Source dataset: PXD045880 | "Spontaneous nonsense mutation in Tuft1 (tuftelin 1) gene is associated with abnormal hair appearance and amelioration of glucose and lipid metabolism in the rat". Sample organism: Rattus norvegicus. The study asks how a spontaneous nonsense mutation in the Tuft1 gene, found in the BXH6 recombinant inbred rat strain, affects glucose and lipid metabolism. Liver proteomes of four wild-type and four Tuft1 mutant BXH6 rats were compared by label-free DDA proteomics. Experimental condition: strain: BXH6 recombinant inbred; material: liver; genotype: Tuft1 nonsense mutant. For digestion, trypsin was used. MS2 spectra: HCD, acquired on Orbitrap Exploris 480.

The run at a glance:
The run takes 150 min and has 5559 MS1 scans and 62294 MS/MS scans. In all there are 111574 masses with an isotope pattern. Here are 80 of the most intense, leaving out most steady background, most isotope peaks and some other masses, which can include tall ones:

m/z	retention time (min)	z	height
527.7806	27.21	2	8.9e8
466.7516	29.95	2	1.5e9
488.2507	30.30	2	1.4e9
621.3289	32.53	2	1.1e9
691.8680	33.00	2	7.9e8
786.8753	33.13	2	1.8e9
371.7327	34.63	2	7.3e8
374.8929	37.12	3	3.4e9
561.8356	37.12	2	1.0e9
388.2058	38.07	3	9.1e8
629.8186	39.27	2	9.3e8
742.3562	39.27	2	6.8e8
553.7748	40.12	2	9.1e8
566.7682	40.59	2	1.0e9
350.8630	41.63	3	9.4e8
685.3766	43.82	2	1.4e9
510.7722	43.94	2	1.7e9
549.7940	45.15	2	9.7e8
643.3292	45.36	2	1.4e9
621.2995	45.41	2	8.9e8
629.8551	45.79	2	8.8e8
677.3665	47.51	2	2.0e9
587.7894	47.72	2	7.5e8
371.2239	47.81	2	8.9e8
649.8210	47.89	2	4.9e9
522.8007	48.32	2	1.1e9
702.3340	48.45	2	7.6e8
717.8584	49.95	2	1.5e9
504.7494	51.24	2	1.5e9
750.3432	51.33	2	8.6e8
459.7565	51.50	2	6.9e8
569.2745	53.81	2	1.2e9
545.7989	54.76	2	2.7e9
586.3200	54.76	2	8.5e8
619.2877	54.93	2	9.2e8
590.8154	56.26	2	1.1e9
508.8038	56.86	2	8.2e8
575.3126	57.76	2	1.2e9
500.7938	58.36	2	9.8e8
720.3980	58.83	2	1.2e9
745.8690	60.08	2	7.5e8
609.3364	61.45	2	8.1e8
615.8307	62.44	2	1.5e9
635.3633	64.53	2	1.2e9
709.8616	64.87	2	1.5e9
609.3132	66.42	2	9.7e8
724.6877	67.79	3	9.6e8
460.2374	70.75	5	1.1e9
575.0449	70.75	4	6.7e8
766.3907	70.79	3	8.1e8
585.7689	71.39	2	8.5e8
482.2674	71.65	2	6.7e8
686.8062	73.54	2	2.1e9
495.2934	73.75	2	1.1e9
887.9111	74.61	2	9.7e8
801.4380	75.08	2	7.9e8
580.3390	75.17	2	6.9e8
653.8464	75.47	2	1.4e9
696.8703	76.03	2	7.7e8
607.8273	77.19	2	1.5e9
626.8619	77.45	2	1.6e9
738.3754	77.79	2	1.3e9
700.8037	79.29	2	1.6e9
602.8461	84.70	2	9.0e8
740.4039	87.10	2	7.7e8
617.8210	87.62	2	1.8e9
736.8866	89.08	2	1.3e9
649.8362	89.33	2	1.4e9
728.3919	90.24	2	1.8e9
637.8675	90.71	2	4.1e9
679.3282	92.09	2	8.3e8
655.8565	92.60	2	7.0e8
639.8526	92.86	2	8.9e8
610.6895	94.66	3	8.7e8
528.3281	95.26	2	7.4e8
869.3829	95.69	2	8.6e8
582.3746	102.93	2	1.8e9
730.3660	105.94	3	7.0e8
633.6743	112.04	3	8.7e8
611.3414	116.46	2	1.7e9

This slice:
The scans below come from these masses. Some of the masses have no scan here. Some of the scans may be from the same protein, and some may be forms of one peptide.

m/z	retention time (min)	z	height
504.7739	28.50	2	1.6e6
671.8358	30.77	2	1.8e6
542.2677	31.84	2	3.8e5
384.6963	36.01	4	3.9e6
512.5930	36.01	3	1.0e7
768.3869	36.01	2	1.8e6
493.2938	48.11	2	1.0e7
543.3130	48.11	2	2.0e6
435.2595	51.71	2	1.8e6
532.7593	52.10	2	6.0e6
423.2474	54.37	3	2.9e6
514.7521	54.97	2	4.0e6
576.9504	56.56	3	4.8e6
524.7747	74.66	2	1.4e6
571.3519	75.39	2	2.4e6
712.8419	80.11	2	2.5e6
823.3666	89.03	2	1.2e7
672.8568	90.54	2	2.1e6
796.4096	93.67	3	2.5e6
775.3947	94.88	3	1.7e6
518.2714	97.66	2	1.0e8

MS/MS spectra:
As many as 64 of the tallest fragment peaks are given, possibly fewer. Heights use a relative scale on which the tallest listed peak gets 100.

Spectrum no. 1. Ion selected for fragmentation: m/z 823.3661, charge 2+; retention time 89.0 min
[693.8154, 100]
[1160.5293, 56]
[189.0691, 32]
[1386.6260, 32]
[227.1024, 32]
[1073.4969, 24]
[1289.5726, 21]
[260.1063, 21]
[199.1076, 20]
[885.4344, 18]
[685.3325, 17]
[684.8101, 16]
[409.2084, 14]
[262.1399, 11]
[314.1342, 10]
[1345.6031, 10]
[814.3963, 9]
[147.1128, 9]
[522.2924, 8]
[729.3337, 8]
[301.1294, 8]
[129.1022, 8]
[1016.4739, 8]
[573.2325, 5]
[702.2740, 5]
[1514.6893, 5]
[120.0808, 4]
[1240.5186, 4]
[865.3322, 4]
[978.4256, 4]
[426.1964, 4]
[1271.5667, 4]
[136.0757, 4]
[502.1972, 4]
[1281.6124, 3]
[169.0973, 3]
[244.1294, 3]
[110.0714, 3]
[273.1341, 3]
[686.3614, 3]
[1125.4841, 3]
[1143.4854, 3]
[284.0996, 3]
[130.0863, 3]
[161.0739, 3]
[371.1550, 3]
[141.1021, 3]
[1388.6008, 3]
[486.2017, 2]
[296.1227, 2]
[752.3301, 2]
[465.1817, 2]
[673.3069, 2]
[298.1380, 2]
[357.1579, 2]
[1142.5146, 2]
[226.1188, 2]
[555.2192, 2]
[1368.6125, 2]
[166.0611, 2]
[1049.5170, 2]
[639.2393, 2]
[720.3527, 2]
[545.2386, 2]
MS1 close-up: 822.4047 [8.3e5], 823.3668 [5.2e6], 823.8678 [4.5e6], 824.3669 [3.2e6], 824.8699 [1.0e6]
Peak assignments: y(1) (147.1128), y(2) (262.1399), y(3) (409.2084), y(4) (522.2924), y(6) (814.3963), y(7) (885.4344), y(8) (1016.4739), y(9) (1073.4969), y(10) (1160.5293), y(11) (1289.5726), y(12) (1386.6260), y(12)^2+ (693.8154), y(13)^2+ (729.3337), y(14) (1514.6893), b(2) (189.0691), b(3) (260.1063), b(4) (357.1579), b(5) (486.2017), b(6) (573.2325), y(1)-18 (129.1022), y(1)-17 (130.0863), y(2)-18 (244.1294), y(10)-18 (1142.5146), y(11)-18 (1271.5667), y(12)-18 (1368.6125), y(12)-18^2+ (684.8101), b(6)-18 (555.2192), a(2) (161.0739), a(6) (545.2386), internal AP-28 (141.1021), internal AP (169.0973), internal PE-28 (199.1076), internal GAP (226.1188), internal PE (227.1024), internal PES-18 (296.1227), internal APE (298.1380), internal PES (314.1342), internal PESG (371.1550), internal PESGM (502.1972), imm(F) (120.0808), imm(Y) (136.0757)
Call: MGAPESGMAEYLFDK
Match probability: 99%
Source protein: Ferritin heavy chain (Fth1, P19132)

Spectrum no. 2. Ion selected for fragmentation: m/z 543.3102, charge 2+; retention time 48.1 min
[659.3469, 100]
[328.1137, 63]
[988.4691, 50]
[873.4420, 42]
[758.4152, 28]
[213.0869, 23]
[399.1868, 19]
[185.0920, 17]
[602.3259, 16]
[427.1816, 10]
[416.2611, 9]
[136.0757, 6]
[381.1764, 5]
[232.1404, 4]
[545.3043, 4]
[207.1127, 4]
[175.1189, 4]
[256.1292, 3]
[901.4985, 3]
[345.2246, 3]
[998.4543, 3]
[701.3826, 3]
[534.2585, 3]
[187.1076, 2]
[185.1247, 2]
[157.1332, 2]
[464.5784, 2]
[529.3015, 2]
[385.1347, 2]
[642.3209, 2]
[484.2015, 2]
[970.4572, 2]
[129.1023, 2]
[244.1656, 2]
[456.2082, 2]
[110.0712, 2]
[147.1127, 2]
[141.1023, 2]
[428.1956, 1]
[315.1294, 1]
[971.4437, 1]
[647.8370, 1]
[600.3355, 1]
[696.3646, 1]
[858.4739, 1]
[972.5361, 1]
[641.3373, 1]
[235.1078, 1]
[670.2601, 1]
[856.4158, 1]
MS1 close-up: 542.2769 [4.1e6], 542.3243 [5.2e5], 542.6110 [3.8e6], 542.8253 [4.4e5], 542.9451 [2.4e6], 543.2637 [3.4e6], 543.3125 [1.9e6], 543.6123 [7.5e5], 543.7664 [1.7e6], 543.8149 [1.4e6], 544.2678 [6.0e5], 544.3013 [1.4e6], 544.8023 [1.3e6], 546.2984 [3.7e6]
Peak assignments: y(1) (147.1127), y(5) (529.3015), y(6) (600.3355), y(7) (701.3826), y(9) (901.4985), y(10) (972.5361), y(1)-18 (129.1023), a(2) (157.1332), a(3) (244.1656)
Call: LASLTAPVGEK
Match probability: 90%
Source protein: Trafficking protein particle complex subunit 12 (Trappc12, A0A8I6A729)

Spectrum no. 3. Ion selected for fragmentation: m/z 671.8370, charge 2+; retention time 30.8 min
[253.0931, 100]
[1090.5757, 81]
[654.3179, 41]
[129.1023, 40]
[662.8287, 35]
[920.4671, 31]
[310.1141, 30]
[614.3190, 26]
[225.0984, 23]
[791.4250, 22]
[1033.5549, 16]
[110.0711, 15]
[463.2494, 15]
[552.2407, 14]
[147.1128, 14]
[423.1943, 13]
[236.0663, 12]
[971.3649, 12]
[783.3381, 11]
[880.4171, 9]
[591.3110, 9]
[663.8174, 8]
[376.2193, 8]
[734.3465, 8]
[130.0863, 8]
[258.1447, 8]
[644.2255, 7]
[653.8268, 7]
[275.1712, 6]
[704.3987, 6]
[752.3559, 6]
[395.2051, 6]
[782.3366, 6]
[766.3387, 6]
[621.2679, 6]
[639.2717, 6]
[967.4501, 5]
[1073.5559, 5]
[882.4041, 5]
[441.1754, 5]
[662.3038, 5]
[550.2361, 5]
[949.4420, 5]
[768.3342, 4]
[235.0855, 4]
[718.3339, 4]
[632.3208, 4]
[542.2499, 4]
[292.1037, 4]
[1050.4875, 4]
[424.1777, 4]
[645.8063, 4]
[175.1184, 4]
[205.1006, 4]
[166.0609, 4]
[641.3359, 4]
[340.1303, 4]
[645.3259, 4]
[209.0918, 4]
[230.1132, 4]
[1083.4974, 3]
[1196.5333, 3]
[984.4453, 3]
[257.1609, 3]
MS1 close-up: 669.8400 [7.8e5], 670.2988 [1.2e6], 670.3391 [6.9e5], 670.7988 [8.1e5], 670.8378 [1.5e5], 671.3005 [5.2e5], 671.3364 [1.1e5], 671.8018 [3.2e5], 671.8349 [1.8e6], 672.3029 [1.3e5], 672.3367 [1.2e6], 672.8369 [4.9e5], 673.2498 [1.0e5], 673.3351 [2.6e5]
Peak assignments: y(1) (147.1128), y(2) (275.1712), y(3) (376.2193), y(4) (463.2494), y(5) (591.3110), y(6) (704.3987), y(7) (791.4250), y(8) (920.4671), y(9) (1033.5549), y(10) (1090.5757), y(11)^2+ (614.3190), b(2) (253.0931), b(3) (310.1141), b(4) (423.1943), b(5) (552.2407), b(6) (639.2717), b(7) (752.3559), b(8) (880.4171), b(9) (967.4501), y(1)-18 (129.1023), y(1)-17 (130.0863), y(2)-18 (257.1609), y(2)-17 (258.1447), y(10)-17 (1073.5559), b(2)-18 (235.0855), b(3)-18 (292.1037), b(6)-18 (621.2679), b(7)-18 (734.3465), b(9)-18 (949.4420), b(10)-18 (1050.4875), a(2) (225.0984), a(4) (395.2051), precursor-18^2+ (662.8287), internal TQ (230.1132), imm(H) (110.0711)
Call: DHGLESLQSTQK
Match probability: 99%
Source protein: Hermansky-Pudlak syndrome 5 protein homolog (Saa4, Q7TMC3)

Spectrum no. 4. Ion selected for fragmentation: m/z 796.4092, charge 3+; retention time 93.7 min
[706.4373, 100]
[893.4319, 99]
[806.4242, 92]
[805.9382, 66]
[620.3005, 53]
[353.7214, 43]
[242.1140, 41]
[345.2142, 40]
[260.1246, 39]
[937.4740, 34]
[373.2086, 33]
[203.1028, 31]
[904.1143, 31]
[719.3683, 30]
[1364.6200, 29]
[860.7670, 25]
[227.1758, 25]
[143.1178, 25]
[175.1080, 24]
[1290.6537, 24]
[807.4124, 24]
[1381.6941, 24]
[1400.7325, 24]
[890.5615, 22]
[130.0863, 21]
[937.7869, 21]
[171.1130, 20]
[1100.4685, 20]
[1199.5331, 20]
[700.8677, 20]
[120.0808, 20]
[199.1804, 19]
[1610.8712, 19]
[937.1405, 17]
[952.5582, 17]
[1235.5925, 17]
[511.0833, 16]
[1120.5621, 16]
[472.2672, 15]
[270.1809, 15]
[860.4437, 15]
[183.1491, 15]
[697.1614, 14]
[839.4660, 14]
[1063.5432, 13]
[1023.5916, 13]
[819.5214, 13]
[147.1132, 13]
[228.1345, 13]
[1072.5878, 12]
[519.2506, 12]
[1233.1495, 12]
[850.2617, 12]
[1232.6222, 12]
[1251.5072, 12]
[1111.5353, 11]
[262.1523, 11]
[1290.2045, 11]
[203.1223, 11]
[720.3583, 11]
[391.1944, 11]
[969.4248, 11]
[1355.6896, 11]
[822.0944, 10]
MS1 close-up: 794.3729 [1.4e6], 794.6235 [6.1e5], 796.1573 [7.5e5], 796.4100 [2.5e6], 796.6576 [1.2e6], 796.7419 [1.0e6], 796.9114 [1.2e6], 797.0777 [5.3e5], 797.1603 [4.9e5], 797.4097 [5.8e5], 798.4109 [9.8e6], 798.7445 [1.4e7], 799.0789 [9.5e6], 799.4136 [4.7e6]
Peak assignments: y(2) (262.1523), y(3) (391.1944), y(4) (519.2506), y(4)^2+ (260.1246), y(5) (620.3005), y(6) (719.3683), y(8) (893.4319), y(10) (1063.5432), y(11) (1120.5621), y(12) (1235.5925), y(13) (1364.6200), b(2) (227.1758), b(8) (839.4660), b(9) (952.5582), b(10) (1023.5916), b(14) (1381.6941), a(2) (199.1804), internal GGL (228.1345)
Call: ILANLEQGLAEDGGLSSVTQESR
Match probability: 99%
Source protein: Trafficking protein particle complex subunit 12 (Trappc12, A0A8I6A729)

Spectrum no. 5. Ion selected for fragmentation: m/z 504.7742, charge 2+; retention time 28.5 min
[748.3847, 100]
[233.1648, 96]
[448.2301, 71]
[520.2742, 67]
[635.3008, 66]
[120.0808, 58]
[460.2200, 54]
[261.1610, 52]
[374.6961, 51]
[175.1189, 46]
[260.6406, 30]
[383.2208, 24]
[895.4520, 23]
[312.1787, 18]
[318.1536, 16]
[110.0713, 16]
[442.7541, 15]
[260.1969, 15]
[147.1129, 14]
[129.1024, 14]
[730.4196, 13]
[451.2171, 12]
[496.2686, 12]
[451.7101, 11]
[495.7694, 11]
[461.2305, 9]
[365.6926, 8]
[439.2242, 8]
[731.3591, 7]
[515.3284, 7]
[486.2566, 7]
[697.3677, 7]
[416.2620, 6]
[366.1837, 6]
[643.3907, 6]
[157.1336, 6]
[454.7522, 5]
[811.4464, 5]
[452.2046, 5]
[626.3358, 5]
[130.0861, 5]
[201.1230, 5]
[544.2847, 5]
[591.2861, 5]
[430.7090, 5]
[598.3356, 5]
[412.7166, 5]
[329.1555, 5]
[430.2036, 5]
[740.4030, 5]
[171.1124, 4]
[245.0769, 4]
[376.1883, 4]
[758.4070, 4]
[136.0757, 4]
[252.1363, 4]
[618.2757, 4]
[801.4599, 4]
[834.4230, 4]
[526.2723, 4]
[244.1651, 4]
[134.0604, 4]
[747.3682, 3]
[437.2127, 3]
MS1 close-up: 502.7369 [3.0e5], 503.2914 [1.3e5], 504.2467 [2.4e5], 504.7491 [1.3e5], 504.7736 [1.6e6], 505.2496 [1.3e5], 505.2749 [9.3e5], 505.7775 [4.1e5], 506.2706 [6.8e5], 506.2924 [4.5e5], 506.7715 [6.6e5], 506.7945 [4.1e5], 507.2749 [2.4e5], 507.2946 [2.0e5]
Peak assignments: y(1) (175.1189), y(2) (312.1787), y(4) (520.2742), y(4)^2+ (260.6406), y(5) (635.3008), y(5)^2+ (318.1536), y(6) (748.3847), y(6)^2+ (374.6961), y(7) (895.4520), y(7)^2+ (448.2301), b(2) (261.1610), b(5) (626.3358), b(6) (697.3677), b(7) (834.4230), y(5)-17 (618.2757), y(6)-17 (731.3591), y(6)-18^2+ (365.6926), y(7)-18^2+ (439.2242), a(2) (233.1648), a(5) (598.3356), precursor-18^2+ (495.7694), internal FLD (376.1883), internal LDHA (437.2127), imm(H) (110.0713), imm(F) (120.0808), precursor-18^2+ 13C (496.2686)
Call: LFLDHAHR
Match probability: 99%
Source protein: Stalled ribosome sensor GCN1 (Gcn1, F1LRI5)

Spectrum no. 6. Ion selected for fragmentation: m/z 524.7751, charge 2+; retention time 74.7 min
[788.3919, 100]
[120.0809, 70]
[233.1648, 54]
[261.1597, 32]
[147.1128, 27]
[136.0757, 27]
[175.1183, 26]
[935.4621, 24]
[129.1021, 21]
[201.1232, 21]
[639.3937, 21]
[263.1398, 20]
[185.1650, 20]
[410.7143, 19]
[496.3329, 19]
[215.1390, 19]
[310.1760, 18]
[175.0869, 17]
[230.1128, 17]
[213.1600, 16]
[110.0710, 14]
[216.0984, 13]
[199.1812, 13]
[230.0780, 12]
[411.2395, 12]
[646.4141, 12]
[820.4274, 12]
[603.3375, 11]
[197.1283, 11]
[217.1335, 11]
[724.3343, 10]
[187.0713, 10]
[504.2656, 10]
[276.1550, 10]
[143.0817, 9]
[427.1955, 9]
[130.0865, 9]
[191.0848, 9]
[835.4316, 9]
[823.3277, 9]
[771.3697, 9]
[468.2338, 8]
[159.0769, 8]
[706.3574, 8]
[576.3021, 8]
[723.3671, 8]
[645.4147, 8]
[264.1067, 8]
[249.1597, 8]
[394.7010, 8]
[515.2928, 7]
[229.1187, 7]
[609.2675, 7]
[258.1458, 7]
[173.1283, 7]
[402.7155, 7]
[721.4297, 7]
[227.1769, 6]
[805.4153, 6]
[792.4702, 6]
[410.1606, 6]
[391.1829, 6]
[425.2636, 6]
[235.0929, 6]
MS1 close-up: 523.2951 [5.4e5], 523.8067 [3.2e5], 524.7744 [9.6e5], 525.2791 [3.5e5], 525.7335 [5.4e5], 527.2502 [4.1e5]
Peak assignments: y(1) (175.1183), y(3) (425.2636), y(5) (639.3937), y(6) (788.3919), y(6)^2+ (394.7010), y(7) (935.4621), y(7)^2+ (468.2338), b(2) (261.1597), b(3) (410.1606), y(6)-17 (771.3697), a(2) (233.1648), imm(H) (110.0710), imm(F) (120.0809)
Call: LFC[Methylthio]LTLHR
Match probability: 95%
Source protein: Stalled ribosome sensor GCN1 (Gcn1, F1LRI5)

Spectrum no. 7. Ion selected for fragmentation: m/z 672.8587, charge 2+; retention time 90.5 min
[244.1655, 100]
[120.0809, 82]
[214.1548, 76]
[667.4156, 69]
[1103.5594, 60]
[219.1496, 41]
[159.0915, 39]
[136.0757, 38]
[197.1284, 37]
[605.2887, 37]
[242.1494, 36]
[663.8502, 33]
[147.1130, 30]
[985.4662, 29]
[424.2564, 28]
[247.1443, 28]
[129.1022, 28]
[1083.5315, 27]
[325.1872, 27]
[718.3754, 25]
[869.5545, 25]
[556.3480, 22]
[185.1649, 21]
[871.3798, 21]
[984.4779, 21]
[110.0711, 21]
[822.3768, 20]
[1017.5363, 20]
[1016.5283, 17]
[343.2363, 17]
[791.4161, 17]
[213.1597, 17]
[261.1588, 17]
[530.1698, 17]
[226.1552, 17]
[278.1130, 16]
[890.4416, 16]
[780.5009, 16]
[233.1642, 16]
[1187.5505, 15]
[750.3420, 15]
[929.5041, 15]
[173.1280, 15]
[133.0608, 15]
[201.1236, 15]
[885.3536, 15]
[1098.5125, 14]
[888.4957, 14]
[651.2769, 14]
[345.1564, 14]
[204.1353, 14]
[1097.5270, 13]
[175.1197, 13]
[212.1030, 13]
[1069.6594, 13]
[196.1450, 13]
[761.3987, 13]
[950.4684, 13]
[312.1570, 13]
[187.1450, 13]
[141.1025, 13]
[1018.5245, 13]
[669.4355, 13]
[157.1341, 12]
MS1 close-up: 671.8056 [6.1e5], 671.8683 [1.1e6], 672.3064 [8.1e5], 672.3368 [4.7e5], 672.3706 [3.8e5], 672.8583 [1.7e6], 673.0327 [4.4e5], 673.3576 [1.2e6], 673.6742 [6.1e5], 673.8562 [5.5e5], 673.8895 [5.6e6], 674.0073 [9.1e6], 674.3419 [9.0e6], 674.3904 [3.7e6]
Peak assignments: y(1) (147.1130), y(2) (244.1655), y(3) (343.2363), y(6) (667.4156), y(7) (780.5009), y(8) (929.5041), y(9) (1016.5283), y(10) (1103.5594), b(2) (242.1494), y(1)-18 (129.1022), y(2)-18 (226.1552), b(3)-17 (312.1570), b(8)-18 (871.3798), b(9)-18 (984.4779), b(10)-18 (1083.5315), a(2) (214.1548), precursor-18^2+ (663.8502), internal LPN (325.1872), internal PNIV (424.2564), y(9) 13C (1017.5363)
Call: QLSSC[Methylthio]LPNIVPK
Match probability: 99%
Source protein: Stalled ribosome sensor GCN1 (Gcn1, F1LRI5)

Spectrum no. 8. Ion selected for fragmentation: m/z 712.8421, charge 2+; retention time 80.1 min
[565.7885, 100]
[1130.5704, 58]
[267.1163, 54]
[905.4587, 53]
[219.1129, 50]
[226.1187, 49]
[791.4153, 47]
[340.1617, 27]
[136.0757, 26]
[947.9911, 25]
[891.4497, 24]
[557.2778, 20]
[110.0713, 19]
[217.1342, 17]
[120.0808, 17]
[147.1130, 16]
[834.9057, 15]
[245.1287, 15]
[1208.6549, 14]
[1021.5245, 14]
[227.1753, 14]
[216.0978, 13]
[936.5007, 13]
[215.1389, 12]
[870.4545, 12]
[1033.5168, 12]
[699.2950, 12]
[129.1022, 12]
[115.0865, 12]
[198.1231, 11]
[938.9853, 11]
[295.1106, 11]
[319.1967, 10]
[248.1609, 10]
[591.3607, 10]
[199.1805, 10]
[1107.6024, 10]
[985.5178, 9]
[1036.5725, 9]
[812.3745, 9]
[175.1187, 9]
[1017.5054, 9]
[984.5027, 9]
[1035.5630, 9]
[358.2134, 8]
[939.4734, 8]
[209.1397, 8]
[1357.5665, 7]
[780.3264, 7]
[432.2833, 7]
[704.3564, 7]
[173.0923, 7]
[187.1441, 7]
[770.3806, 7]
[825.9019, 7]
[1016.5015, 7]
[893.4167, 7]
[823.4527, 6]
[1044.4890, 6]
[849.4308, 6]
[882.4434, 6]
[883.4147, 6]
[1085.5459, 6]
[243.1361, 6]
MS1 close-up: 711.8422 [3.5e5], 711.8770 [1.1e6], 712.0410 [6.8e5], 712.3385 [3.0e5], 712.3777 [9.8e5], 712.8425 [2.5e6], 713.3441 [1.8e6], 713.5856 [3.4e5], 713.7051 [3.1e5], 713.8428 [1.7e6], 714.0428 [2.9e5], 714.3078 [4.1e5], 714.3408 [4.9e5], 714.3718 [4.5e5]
Peak assignments: y(1) (147.1130), y(2) (248.1609), y(3) (319.1967), y(4) (432.2833), y(7) (791.4153), y(8) (905.4587), y(9) (1033.5168), y(10) (1130.5704), y(10)^2+ (565.7885), b(2) (295.1106), y(1)-18 (129.1022), y(10)-17^2+ (557.2778), a(2) (267.1163), internal AT (173.0923), internal PQ-28 (198.1231), internal II-28 (199.1805), internal PQ (226.1187), internal II (227.1753), internal PQN (340.1617), internal PQNPC[Methylthio]I (699.2950), imm(Y) (136.0757)
Call: YMPQNPC[Methylthio]IIATK
Match probability: 99%
Source protein: RCG64324 (Rbbp4, A6J5N5)

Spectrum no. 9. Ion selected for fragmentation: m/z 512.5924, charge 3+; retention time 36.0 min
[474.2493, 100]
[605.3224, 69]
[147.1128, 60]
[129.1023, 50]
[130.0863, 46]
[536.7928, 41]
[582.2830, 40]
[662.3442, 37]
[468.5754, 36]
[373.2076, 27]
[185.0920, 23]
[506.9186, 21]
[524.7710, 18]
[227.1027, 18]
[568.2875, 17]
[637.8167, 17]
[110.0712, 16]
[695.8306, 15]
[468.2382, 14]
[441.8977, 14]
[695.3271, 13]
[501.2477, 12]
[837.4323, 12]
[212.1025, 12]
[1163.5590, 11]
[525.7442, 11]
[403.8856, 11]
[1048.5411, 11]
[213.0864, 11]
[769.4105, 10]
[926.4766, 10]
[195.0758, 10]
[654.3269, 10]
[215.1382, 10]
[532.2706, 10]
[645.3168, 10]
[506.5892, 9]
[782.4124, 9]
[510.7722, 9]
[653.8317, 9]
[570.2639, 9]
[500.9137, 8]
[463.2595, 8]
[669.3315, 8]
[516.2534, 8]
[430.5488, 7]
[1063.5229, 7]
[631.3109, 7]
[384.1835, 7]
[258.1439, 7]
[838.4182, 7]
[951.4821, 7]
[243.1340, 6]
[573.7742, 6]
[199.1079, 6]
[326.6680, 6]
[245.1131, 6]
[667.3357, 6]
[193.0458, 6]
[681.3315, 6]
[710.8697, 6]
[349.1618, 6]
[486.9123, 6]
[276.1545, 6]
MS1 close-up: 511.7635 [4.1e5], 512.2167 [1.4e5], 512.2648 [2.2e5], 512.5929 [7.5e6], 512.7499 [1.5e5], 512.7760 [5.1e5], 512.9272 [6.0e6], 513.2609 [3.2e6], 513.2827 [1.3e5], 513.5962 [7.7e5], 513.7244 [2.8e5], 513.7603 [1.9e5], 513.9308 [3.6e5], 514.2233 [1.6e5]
Peak assignments: y(1) (147.1128), y(2) (276.1545), y(3) (373.2076), y(7) (769.4105), y(8)^2+ (463.2595), y(9)^2+ (536.7928), y(10)^2+ (605.3224), y(10)^3+ (403.8856), y(11)^2+ (662.3442), y(11)^3+ (441.8977), y(12)^2+ (710.8697), y(12)^3+ (474.2493), b(2) (213.0864), b(6)^2+ (384.1835), b(9)^2+ (525.7442), b(10) (1163.5590), b(10)^2+ (582.2830), b(12)^2+ (695.3271), y(1)-18 (129.1023), y(1)-17 (130.0863), y(2)-18 (258.1439), y(11)-17^2+ (653.8317), b(2)-18 (195.0758), b(10)-17^2+ (573.7742), a(2) (185.0920), precursor-18^3+ (506.5892), precursor-17^3+ (506.9186), internal PE-28 (199.1079), internal PN (212.1025), internal PE (227.1027), internal PNH (349.1618), imm(H) (110.0712), b(12)^2+ 13C (695.8306)
Call: DPNHFRPEGLPEK
Match probability: 99%
Source protein: Hermansky-Pudlak syndrome 5 protein homolog (Saa4, Q7TMC3)

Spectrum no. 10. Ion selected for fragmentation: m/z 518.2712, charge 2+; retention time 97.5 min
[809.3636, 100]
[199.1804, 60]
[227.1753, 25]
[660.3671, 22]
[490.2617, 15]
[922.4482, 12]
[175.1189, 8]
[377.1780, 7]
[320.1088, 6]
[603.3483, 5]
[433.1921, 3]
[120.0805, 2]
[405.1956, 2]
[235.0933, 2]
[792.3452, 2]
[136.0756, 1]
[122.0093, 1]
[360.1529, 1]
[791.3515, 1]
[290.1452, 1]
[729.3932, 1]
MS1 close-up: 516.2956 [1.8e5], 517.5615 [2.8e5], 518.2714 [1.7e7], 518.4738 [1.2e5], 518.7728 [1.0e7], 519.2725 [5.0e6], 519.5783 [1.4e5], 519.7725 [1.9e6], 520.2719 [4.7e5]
Peak assignments: y(1) (175.1189), y(2) (290.1452), y(3) (377.1780), y(4) (490.2617), y(5) (603.3483), y(6) (660.3671), y(7) (809.3636), y(8) (922.4482), b(2) (227.1753), b(4) (433.1921), y(3)-17 (360.1529), y(7)-18 (791.3515), y(7)-17 (792.3452), a(2) (199.1804), a(4) (405.1956), internal LC[Methylthio]G (320.1088)
Call: LLC[Methylthio]GLLSDR
Match probability: 99%
Source protein: Macrophage migration inhibitory factor (Mif, P30904)

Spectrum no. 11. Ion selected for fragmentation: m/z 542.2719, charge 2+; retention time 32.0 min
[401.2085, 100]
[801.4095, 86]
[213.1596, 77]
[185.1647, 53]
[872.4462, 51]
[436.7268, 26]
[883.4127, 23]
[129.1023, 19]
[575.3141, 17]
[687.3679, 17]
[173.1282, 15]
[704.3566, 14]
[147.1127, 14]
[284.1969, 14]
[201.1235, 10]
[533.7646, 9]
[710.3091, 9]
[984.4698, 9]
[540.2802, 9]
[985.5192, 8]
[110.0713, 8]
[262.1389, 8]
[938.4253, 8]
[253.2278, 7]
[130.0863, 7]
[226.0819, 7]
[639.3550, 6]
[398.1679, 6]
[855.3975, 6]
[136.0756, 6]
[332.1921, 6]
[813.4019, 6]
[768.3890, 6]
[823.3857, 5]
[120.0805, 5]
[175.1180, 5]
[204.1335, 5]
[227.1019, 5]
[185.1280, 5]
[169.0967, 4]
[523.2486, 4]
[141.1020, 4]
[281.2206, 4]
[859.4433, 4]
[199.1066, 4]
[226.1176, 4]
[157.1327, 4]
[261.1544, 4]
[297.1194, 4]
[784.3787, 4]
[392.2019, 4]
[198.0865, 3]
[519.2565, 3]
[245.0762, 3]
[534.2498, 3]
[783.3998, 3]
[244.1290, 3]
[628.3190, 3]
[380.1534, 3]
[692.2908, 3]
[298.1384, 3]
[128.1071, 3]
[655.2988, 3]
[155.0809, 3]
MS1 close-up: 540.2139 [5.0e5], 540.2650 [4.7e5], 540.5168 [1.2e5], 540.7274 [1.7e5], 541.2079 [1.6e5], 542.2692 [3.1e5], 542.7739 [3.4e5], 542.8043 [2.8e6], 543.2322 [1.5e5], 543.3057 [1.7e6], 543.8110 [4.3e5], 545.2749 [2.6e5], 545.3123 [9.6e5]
Peak assignments: y(1) (175.1180), y(4) (540.2802), y(5) (639.3550), y(6) (768.3890), y(7) (883.4127), y(8) (984.4698), b(2) (201.1235), y(4)-17 (523.2486), b(3)-18 (298.1384), a(2) (173.1282), precursor-17^2+ (533.7646), imm(Y) (136.0756)
Call: VTDEVTTYR
Match probability: 90%
Source protein: Terminal nucleotidyltransferase 4B (Tent4b, A0ABK0LJG4)

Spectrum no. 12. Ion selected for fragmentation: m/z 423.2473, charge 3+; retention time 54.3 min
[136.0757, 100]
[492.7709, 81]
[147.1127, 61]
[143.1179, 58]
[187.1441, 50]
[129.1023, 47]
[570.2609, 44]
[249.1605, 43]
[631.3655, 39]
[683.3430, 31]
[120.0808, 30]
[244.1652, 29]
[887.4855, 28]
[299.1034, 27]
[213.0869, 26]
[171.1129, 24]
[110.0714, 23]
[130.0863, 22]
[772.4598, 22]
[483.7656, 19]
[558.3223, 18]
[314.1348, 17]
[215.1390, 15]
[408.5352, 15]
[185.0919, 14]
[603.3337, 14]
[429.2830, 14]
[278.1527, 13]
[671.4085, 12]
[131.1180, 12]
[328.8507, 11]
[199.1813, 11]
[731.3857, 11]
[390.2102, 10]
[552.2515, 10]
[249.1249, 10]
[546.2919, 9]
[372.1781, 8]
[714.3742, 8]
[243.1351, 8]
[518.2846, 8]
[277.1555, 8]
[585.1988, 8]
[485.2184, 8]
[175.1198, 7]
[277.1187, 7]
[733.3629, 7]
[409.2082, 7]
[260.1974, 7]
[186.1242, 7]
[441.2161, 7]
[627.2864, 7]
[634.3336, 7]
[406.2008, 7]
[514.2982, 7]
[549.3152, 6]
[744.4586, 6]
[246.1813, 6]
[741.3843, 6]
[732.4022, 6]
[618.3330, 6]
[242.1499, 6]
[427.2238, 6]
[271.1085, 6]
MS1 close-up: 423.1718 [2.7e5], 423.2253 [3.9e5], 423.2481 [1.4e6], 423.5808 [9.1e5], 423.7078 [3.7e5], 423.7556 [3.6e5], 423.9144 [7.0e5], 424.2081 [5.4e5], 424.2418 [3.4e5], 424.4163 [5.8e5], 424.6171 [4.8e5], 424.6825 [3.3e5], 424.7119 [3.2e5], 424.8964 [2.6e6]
Peak assignments: y(1) (147.1127), y(2) (244.1652), y(4) (429.2830), y(5) (558.3223), y(6) (671.4085), y(7) (772.4598), y(8) (887.4855), y(9)^2+ (492.7709), y(9)^3+ (328.8507), y(10)^2+ (549.3152), b(2) (171.1129), y(1)-18 (129.1023), y(1)-17 (130.0863), y(9)-18^2+ (483.7656), a(2) (143.1179), internal PDT (314.1348)
Call: GLIPDTLEGKPK
Match probability: 99%
Source protein: Serine racemase (Srr, Q76EQ0)

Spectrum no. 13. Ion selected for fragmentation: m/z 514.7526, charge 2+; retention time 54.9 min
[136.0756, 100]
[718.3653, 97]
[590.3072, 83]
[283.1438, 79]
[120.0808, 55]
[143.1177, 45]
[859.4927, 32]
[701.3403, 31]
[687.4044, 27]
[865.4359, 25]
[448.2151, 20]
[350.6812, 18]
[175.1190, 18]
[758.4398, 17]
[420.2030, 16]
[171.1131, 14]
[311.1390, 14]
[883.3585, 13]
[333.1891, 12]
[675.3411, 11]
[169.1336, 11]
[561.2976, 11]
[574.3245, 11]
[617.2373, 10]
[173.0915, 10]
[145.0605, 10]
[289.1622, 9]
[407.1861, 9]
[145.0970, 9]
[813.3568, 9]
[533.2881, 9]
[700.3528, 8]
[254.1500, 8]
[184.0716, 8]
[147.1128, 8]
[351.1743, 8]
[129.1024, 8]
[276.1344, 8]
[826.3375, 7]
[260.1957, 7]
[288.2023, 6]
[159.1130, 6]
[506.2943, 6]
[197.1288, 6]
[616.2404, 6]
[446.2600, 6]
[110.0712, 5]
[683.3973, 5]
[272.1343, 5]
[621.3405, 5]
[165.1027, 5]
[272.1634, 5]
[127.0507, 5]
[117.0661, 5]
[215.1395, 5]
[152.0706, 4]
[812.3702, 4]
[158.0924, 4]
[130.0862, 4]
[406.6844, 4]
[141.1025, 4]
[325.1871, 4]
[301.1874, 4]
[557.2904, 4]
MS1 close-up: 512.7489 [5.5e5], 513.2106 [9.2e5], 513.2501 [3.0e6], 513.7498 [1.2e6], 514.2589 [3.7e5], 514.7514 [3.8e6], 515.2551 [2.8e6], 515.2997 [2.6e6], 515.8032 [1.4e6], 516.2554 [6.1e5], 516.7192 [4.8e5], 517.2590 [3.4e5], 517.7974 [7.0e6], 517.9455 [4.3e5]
Peak assignments: y(1) (175.1190), y(2) (289.1622), y(3) (420.2030), y(4) (533.2881), y(5) (590.3072), y(6) (718.3653), y(7) (865.4359), b(2) (311.1390), y(1)-17 (158.0924), y(2)-17 (272.1343), y(6)-17 (701.3403), y(6)-17^2+ (351.1743), a(2) (283.1438), internal FQ (276.1344), imm(F) (120.0808), imm(Y) (136.0756)
Call: YFQGLMNR
Match probability: 99%
Source protein: Hermansky-Pudlak syndrome 5 protein homolog (Saa4, Q7TMC3)
Likely co-fragmented peptide: GITALQADIK (2+, m/z 515.30): y(1) (147.1128), b(2) (171.1131), y(2) (260.1957), y(4) (446.2600), y(6) (687.4044), y(7) (758.4398), y(8) (859.4927)

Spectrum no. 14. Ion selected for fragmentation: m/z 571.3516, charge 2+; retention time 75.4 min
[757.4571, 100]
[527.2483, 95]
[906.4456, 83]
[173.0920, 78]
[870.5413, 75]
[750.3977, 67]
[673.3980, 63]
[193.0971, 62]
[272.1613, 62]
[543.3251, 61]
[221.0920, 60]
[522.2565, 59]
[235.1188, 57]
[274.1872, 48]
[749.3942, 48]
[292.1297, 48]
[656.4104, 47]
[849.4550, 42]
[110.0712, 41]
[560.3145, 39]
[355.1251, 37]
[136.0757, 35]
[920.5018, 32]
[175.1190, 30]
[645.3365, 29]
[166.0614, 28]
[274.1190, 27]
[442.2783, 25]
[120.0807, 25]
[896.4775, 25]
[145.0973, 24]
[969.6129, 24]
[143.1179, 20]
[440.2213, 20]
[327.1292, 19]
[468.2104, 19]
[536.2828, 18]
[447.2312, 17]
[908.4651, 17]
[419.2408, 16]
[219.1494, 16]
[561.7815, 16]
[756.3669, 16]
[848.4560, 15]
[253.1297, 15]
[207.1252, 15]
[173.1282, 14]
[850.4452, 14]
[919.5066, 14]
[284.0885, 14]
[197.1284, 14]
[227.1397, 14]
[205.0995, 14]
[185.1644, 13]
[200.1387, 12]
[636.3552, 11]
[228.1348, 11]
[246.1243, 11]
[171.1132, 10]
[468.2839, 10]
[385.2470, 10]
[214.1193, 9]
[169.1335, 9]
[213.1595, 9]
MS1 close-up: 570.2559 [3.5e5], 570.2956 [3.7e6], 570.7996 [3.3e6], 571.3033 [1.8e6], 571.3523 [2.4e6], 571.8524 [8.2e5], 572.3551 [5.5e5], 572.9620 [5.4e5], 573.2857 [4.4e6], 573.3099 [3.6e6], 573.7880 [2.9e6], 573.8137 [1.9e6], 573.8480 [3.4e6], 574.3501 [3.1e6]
Peak assignments: y(1) (175.1190), y(4) (442.2783), y(5) (543.3251), y(6) (656.4104), y(9) (969.6129), b(2) (173.0920), b(3) (272.1613), b(4) (385.2470), b(8) (757.4571), b(9) (870.5413), b(5)-18 (468.2839), a(2) (145.0973)
Call: TAVLTITGIPR
Match probability: 99%
Source protein: Copper-transporting ATPase 2 (Atp7b, Q64535)
Likely co-fragmented peptide: GYAVNVFDVR (2+, m/z 570.30): b(2) (221.0920), y(2) (274.1872), b(3) (292.1297), y(4) (536.2828), y(6) (749.3942), y(8) (919.5066)

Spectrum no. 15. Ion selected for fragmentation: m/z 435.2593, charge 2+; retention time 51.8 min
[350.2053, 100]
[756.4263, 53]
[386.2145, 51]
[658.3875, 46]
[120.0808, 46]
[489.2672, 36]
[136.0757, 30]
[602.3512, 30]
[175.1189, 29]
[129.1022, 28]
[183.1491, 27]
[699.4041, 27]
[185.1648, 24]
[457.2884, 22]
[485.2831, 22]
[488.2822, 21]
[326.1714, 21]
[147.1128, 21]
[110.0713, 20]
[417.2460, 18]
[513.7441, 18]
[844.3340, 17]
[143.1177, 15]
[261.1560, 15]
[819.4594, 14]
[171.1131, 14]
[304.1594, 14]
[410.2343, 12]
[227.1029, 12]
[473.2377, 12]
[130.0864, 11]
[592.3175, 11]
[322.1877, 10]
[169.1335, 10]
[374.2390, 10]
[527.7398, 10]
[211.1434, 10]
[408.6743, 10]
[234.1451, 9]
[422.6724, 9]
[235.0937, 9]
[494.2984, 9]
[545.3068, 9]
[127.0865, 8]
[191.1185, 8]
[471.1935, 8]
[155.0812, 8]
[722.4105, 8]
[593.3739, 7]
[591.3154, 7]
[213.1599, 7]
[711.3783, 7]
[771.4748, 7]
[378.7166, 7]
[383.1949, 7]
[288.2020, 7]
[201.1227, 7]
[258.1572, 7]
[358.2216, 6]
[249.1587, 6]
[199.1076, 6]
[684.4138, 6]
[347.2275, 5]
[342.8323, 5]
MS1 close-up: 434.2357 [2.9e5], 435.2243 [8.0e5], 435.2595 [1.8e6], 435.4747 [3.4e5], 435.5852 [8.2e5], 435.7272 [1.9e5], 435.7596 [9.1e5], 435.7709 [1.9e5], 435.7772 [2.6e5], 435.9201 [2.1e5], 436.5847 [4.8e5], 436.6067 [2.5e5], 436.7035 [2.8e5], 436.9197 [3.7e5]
Peak assignments: y(1) (147.1128), y(2) (261.1560), y(3) (374.2390), y(4) (489.2672), y(5) (602.3512), y(6) (699.4041), y(6)^2+ (350.2053), y(7) (756.4263), y(7)^2+ (378.7166), b(2) (171.1131), y(1)-18 (129.1022), y(1)-17 (130.0864), a(2) (143.1177), internal PID (326.1714), internal GPID (383.1949)
Call: LGPIDINK
Match probability: 99%
Source protein: Copper-transporting ATPase 2 (Atp7b, Q64535)
Likely co-fragmented peptide: RTQVPEVFLSK (3+, m/z 435.25): y(2) (234.1451), b(2) (258.1572), y(3) (347.2275), b(3) (386.2145), b(4) (485.2831), y(4) (494.2984), b(6) (711.3783), y(6) (722.4105), y(7) (819.4594)

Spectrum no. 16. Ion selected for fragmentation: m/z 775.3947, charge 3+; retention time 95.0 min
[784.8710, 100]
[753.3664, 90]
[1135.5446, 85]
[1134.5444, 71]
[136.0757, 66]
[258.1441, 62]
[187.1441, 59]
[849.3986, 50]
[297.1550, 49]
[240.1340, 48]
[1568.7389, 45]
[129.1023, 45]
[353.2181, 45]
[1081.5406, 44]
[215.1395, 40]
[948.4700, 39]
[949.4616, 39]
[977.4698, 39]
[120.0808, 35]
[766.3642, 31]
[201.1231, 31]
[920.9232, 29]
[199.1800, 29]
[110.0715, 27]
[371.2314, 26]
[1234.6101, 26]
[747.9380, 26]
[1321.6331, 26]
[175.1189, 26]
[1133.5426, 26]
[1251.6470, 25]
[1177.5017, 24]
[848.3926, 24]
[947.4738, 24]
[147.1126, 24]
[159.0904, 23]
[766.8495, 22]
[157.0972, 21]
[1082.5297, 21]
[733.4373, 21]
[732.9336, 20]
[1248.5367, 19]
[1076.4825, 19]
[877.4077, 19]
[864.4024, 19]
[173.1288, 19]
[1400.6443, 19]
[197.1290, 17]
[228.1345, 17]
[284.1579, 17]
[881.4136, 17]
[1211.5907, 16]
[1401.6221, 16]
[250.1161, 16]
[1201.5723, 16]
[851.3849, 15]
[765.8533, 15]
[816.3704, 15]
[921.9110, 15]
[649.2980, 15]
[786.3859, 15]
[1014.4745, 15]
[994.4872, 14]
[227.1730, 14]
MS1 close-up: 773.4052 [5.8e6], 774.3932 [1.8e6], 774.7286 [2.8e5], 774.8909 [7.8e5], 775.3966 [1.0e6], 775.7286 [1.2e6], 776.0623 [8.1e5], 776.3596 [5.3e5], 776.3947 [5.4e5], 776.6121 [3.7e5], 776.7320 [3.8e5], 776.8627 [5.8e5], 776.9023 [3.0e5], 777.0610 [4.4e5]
Peak assignments: y(1) (147.1126), y(6) (753.3664), y(9) (1081.5406), y(11) (1251.6470), y(12) (1400.6443), y(14) (1568.7389), y(14)^2+ (784.8710), y(16)^2+ (877.4077), y(17)^2+ (920.9232), y(18)^2+ (977.4698), b(2) (157.0972), b(3) (258.1441), b(4) (371.2314), y(7)-17 (864.4024), y(11)-17 (1234.6101), b(3)-18 (240.1340), b(4)-18 (353.2181), a(2) (129.1023), internal QPA (297.1550), imm(H) (110.0715), imm(W) (159.0904)
Call: GVTILSGQPAC[Methylthio]GLSLQPEGHWK
Match probability: 99%
Source protein: Amine oxidase (Ppox, D3ZVN7)
Likely co-fragmented peptide: AGVSVWVQAVEMDR (2+, m/z 773.89): y(1) (175.1189), b(3) (228.1345), y(5) (649.2980), y(7) (848.3926), y(9) (1133.5426)

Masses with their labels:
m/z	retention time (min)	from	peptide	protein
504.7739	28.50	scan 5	LFLDHAHR	Gcn1
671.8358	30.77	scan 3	DHGLESLQSTQK	Saa4
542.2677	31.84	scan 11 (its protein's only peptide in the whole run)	VTDEVTTYR	Tent4b (rests on one peptide)
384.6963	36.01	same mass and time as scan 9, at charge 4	DPNHFRPEGLPEK	Saa4
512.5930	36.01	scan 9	DPNHFRPEGLPEK	Saa4
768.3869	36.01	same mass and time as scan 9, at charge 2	DPNHFRPEGLPEK	Saa4
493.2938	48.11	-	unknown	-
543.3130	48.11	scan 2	LASLTAPVGEK	Trappc12
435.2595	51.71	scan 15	LGPIDINK	Atp7b
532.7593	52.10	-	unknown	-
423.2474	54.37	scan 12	GLIPDTLEGKPK	Srr
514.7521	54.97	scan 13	YFQGLMNR	Saa4
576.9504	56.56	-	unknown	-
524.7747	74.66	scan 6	LFC[Methylthio]LTLHR	Gcn1
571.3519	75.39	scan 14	TAVLTITGIPR	Atp7b
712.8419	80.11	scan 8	YMPQNPC[Methylthio]IIATK	Rbbp4
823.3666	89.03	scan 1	MGAPESGMAEYLFDK	Fth1
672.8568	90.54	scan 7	QLSSC[Methylthio]LPNIVPK	Gcn1
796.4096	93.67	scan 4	ILANLEQGLAEDGGLSSVTQESR	Trappc12
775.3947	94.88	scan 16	GVTILSGQPAC[Methylthio]GLSLQPEGHWK	Ppox
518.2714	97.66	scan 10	LLC[Methylthio]GLLSDR	Mif

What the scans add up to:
- Scans 2 and 4: 2 peptides of Trafficking protein particle complex subunit 12 (Trappc12, A0A8I6A729). These scans cover residues 298-308 and 534-556 of its 758 residues.
- Scans 3, 9 and 13: 3 peptides of Hermansky-Pudlak syndrome 5 protein homolog (Saa4, Q7TMC3). These scans cover residues 782-789, 796-807 and 817-829 of its 830 residues.
- Scans 5, 6 and 7: 3 peptides of Stalled ribosome sensor GCN1 (Gcn1, F1LRI5). These scans cover residues 53-60, 549-556 and 1531-1542 of its 2671 residues.
- Scans 14 and 15: 2 peptides of Copper-transporting ATPase 2 (Atp7b, Q64535). These scans cover residues 218-225 and 356-366 of its 1451 residues.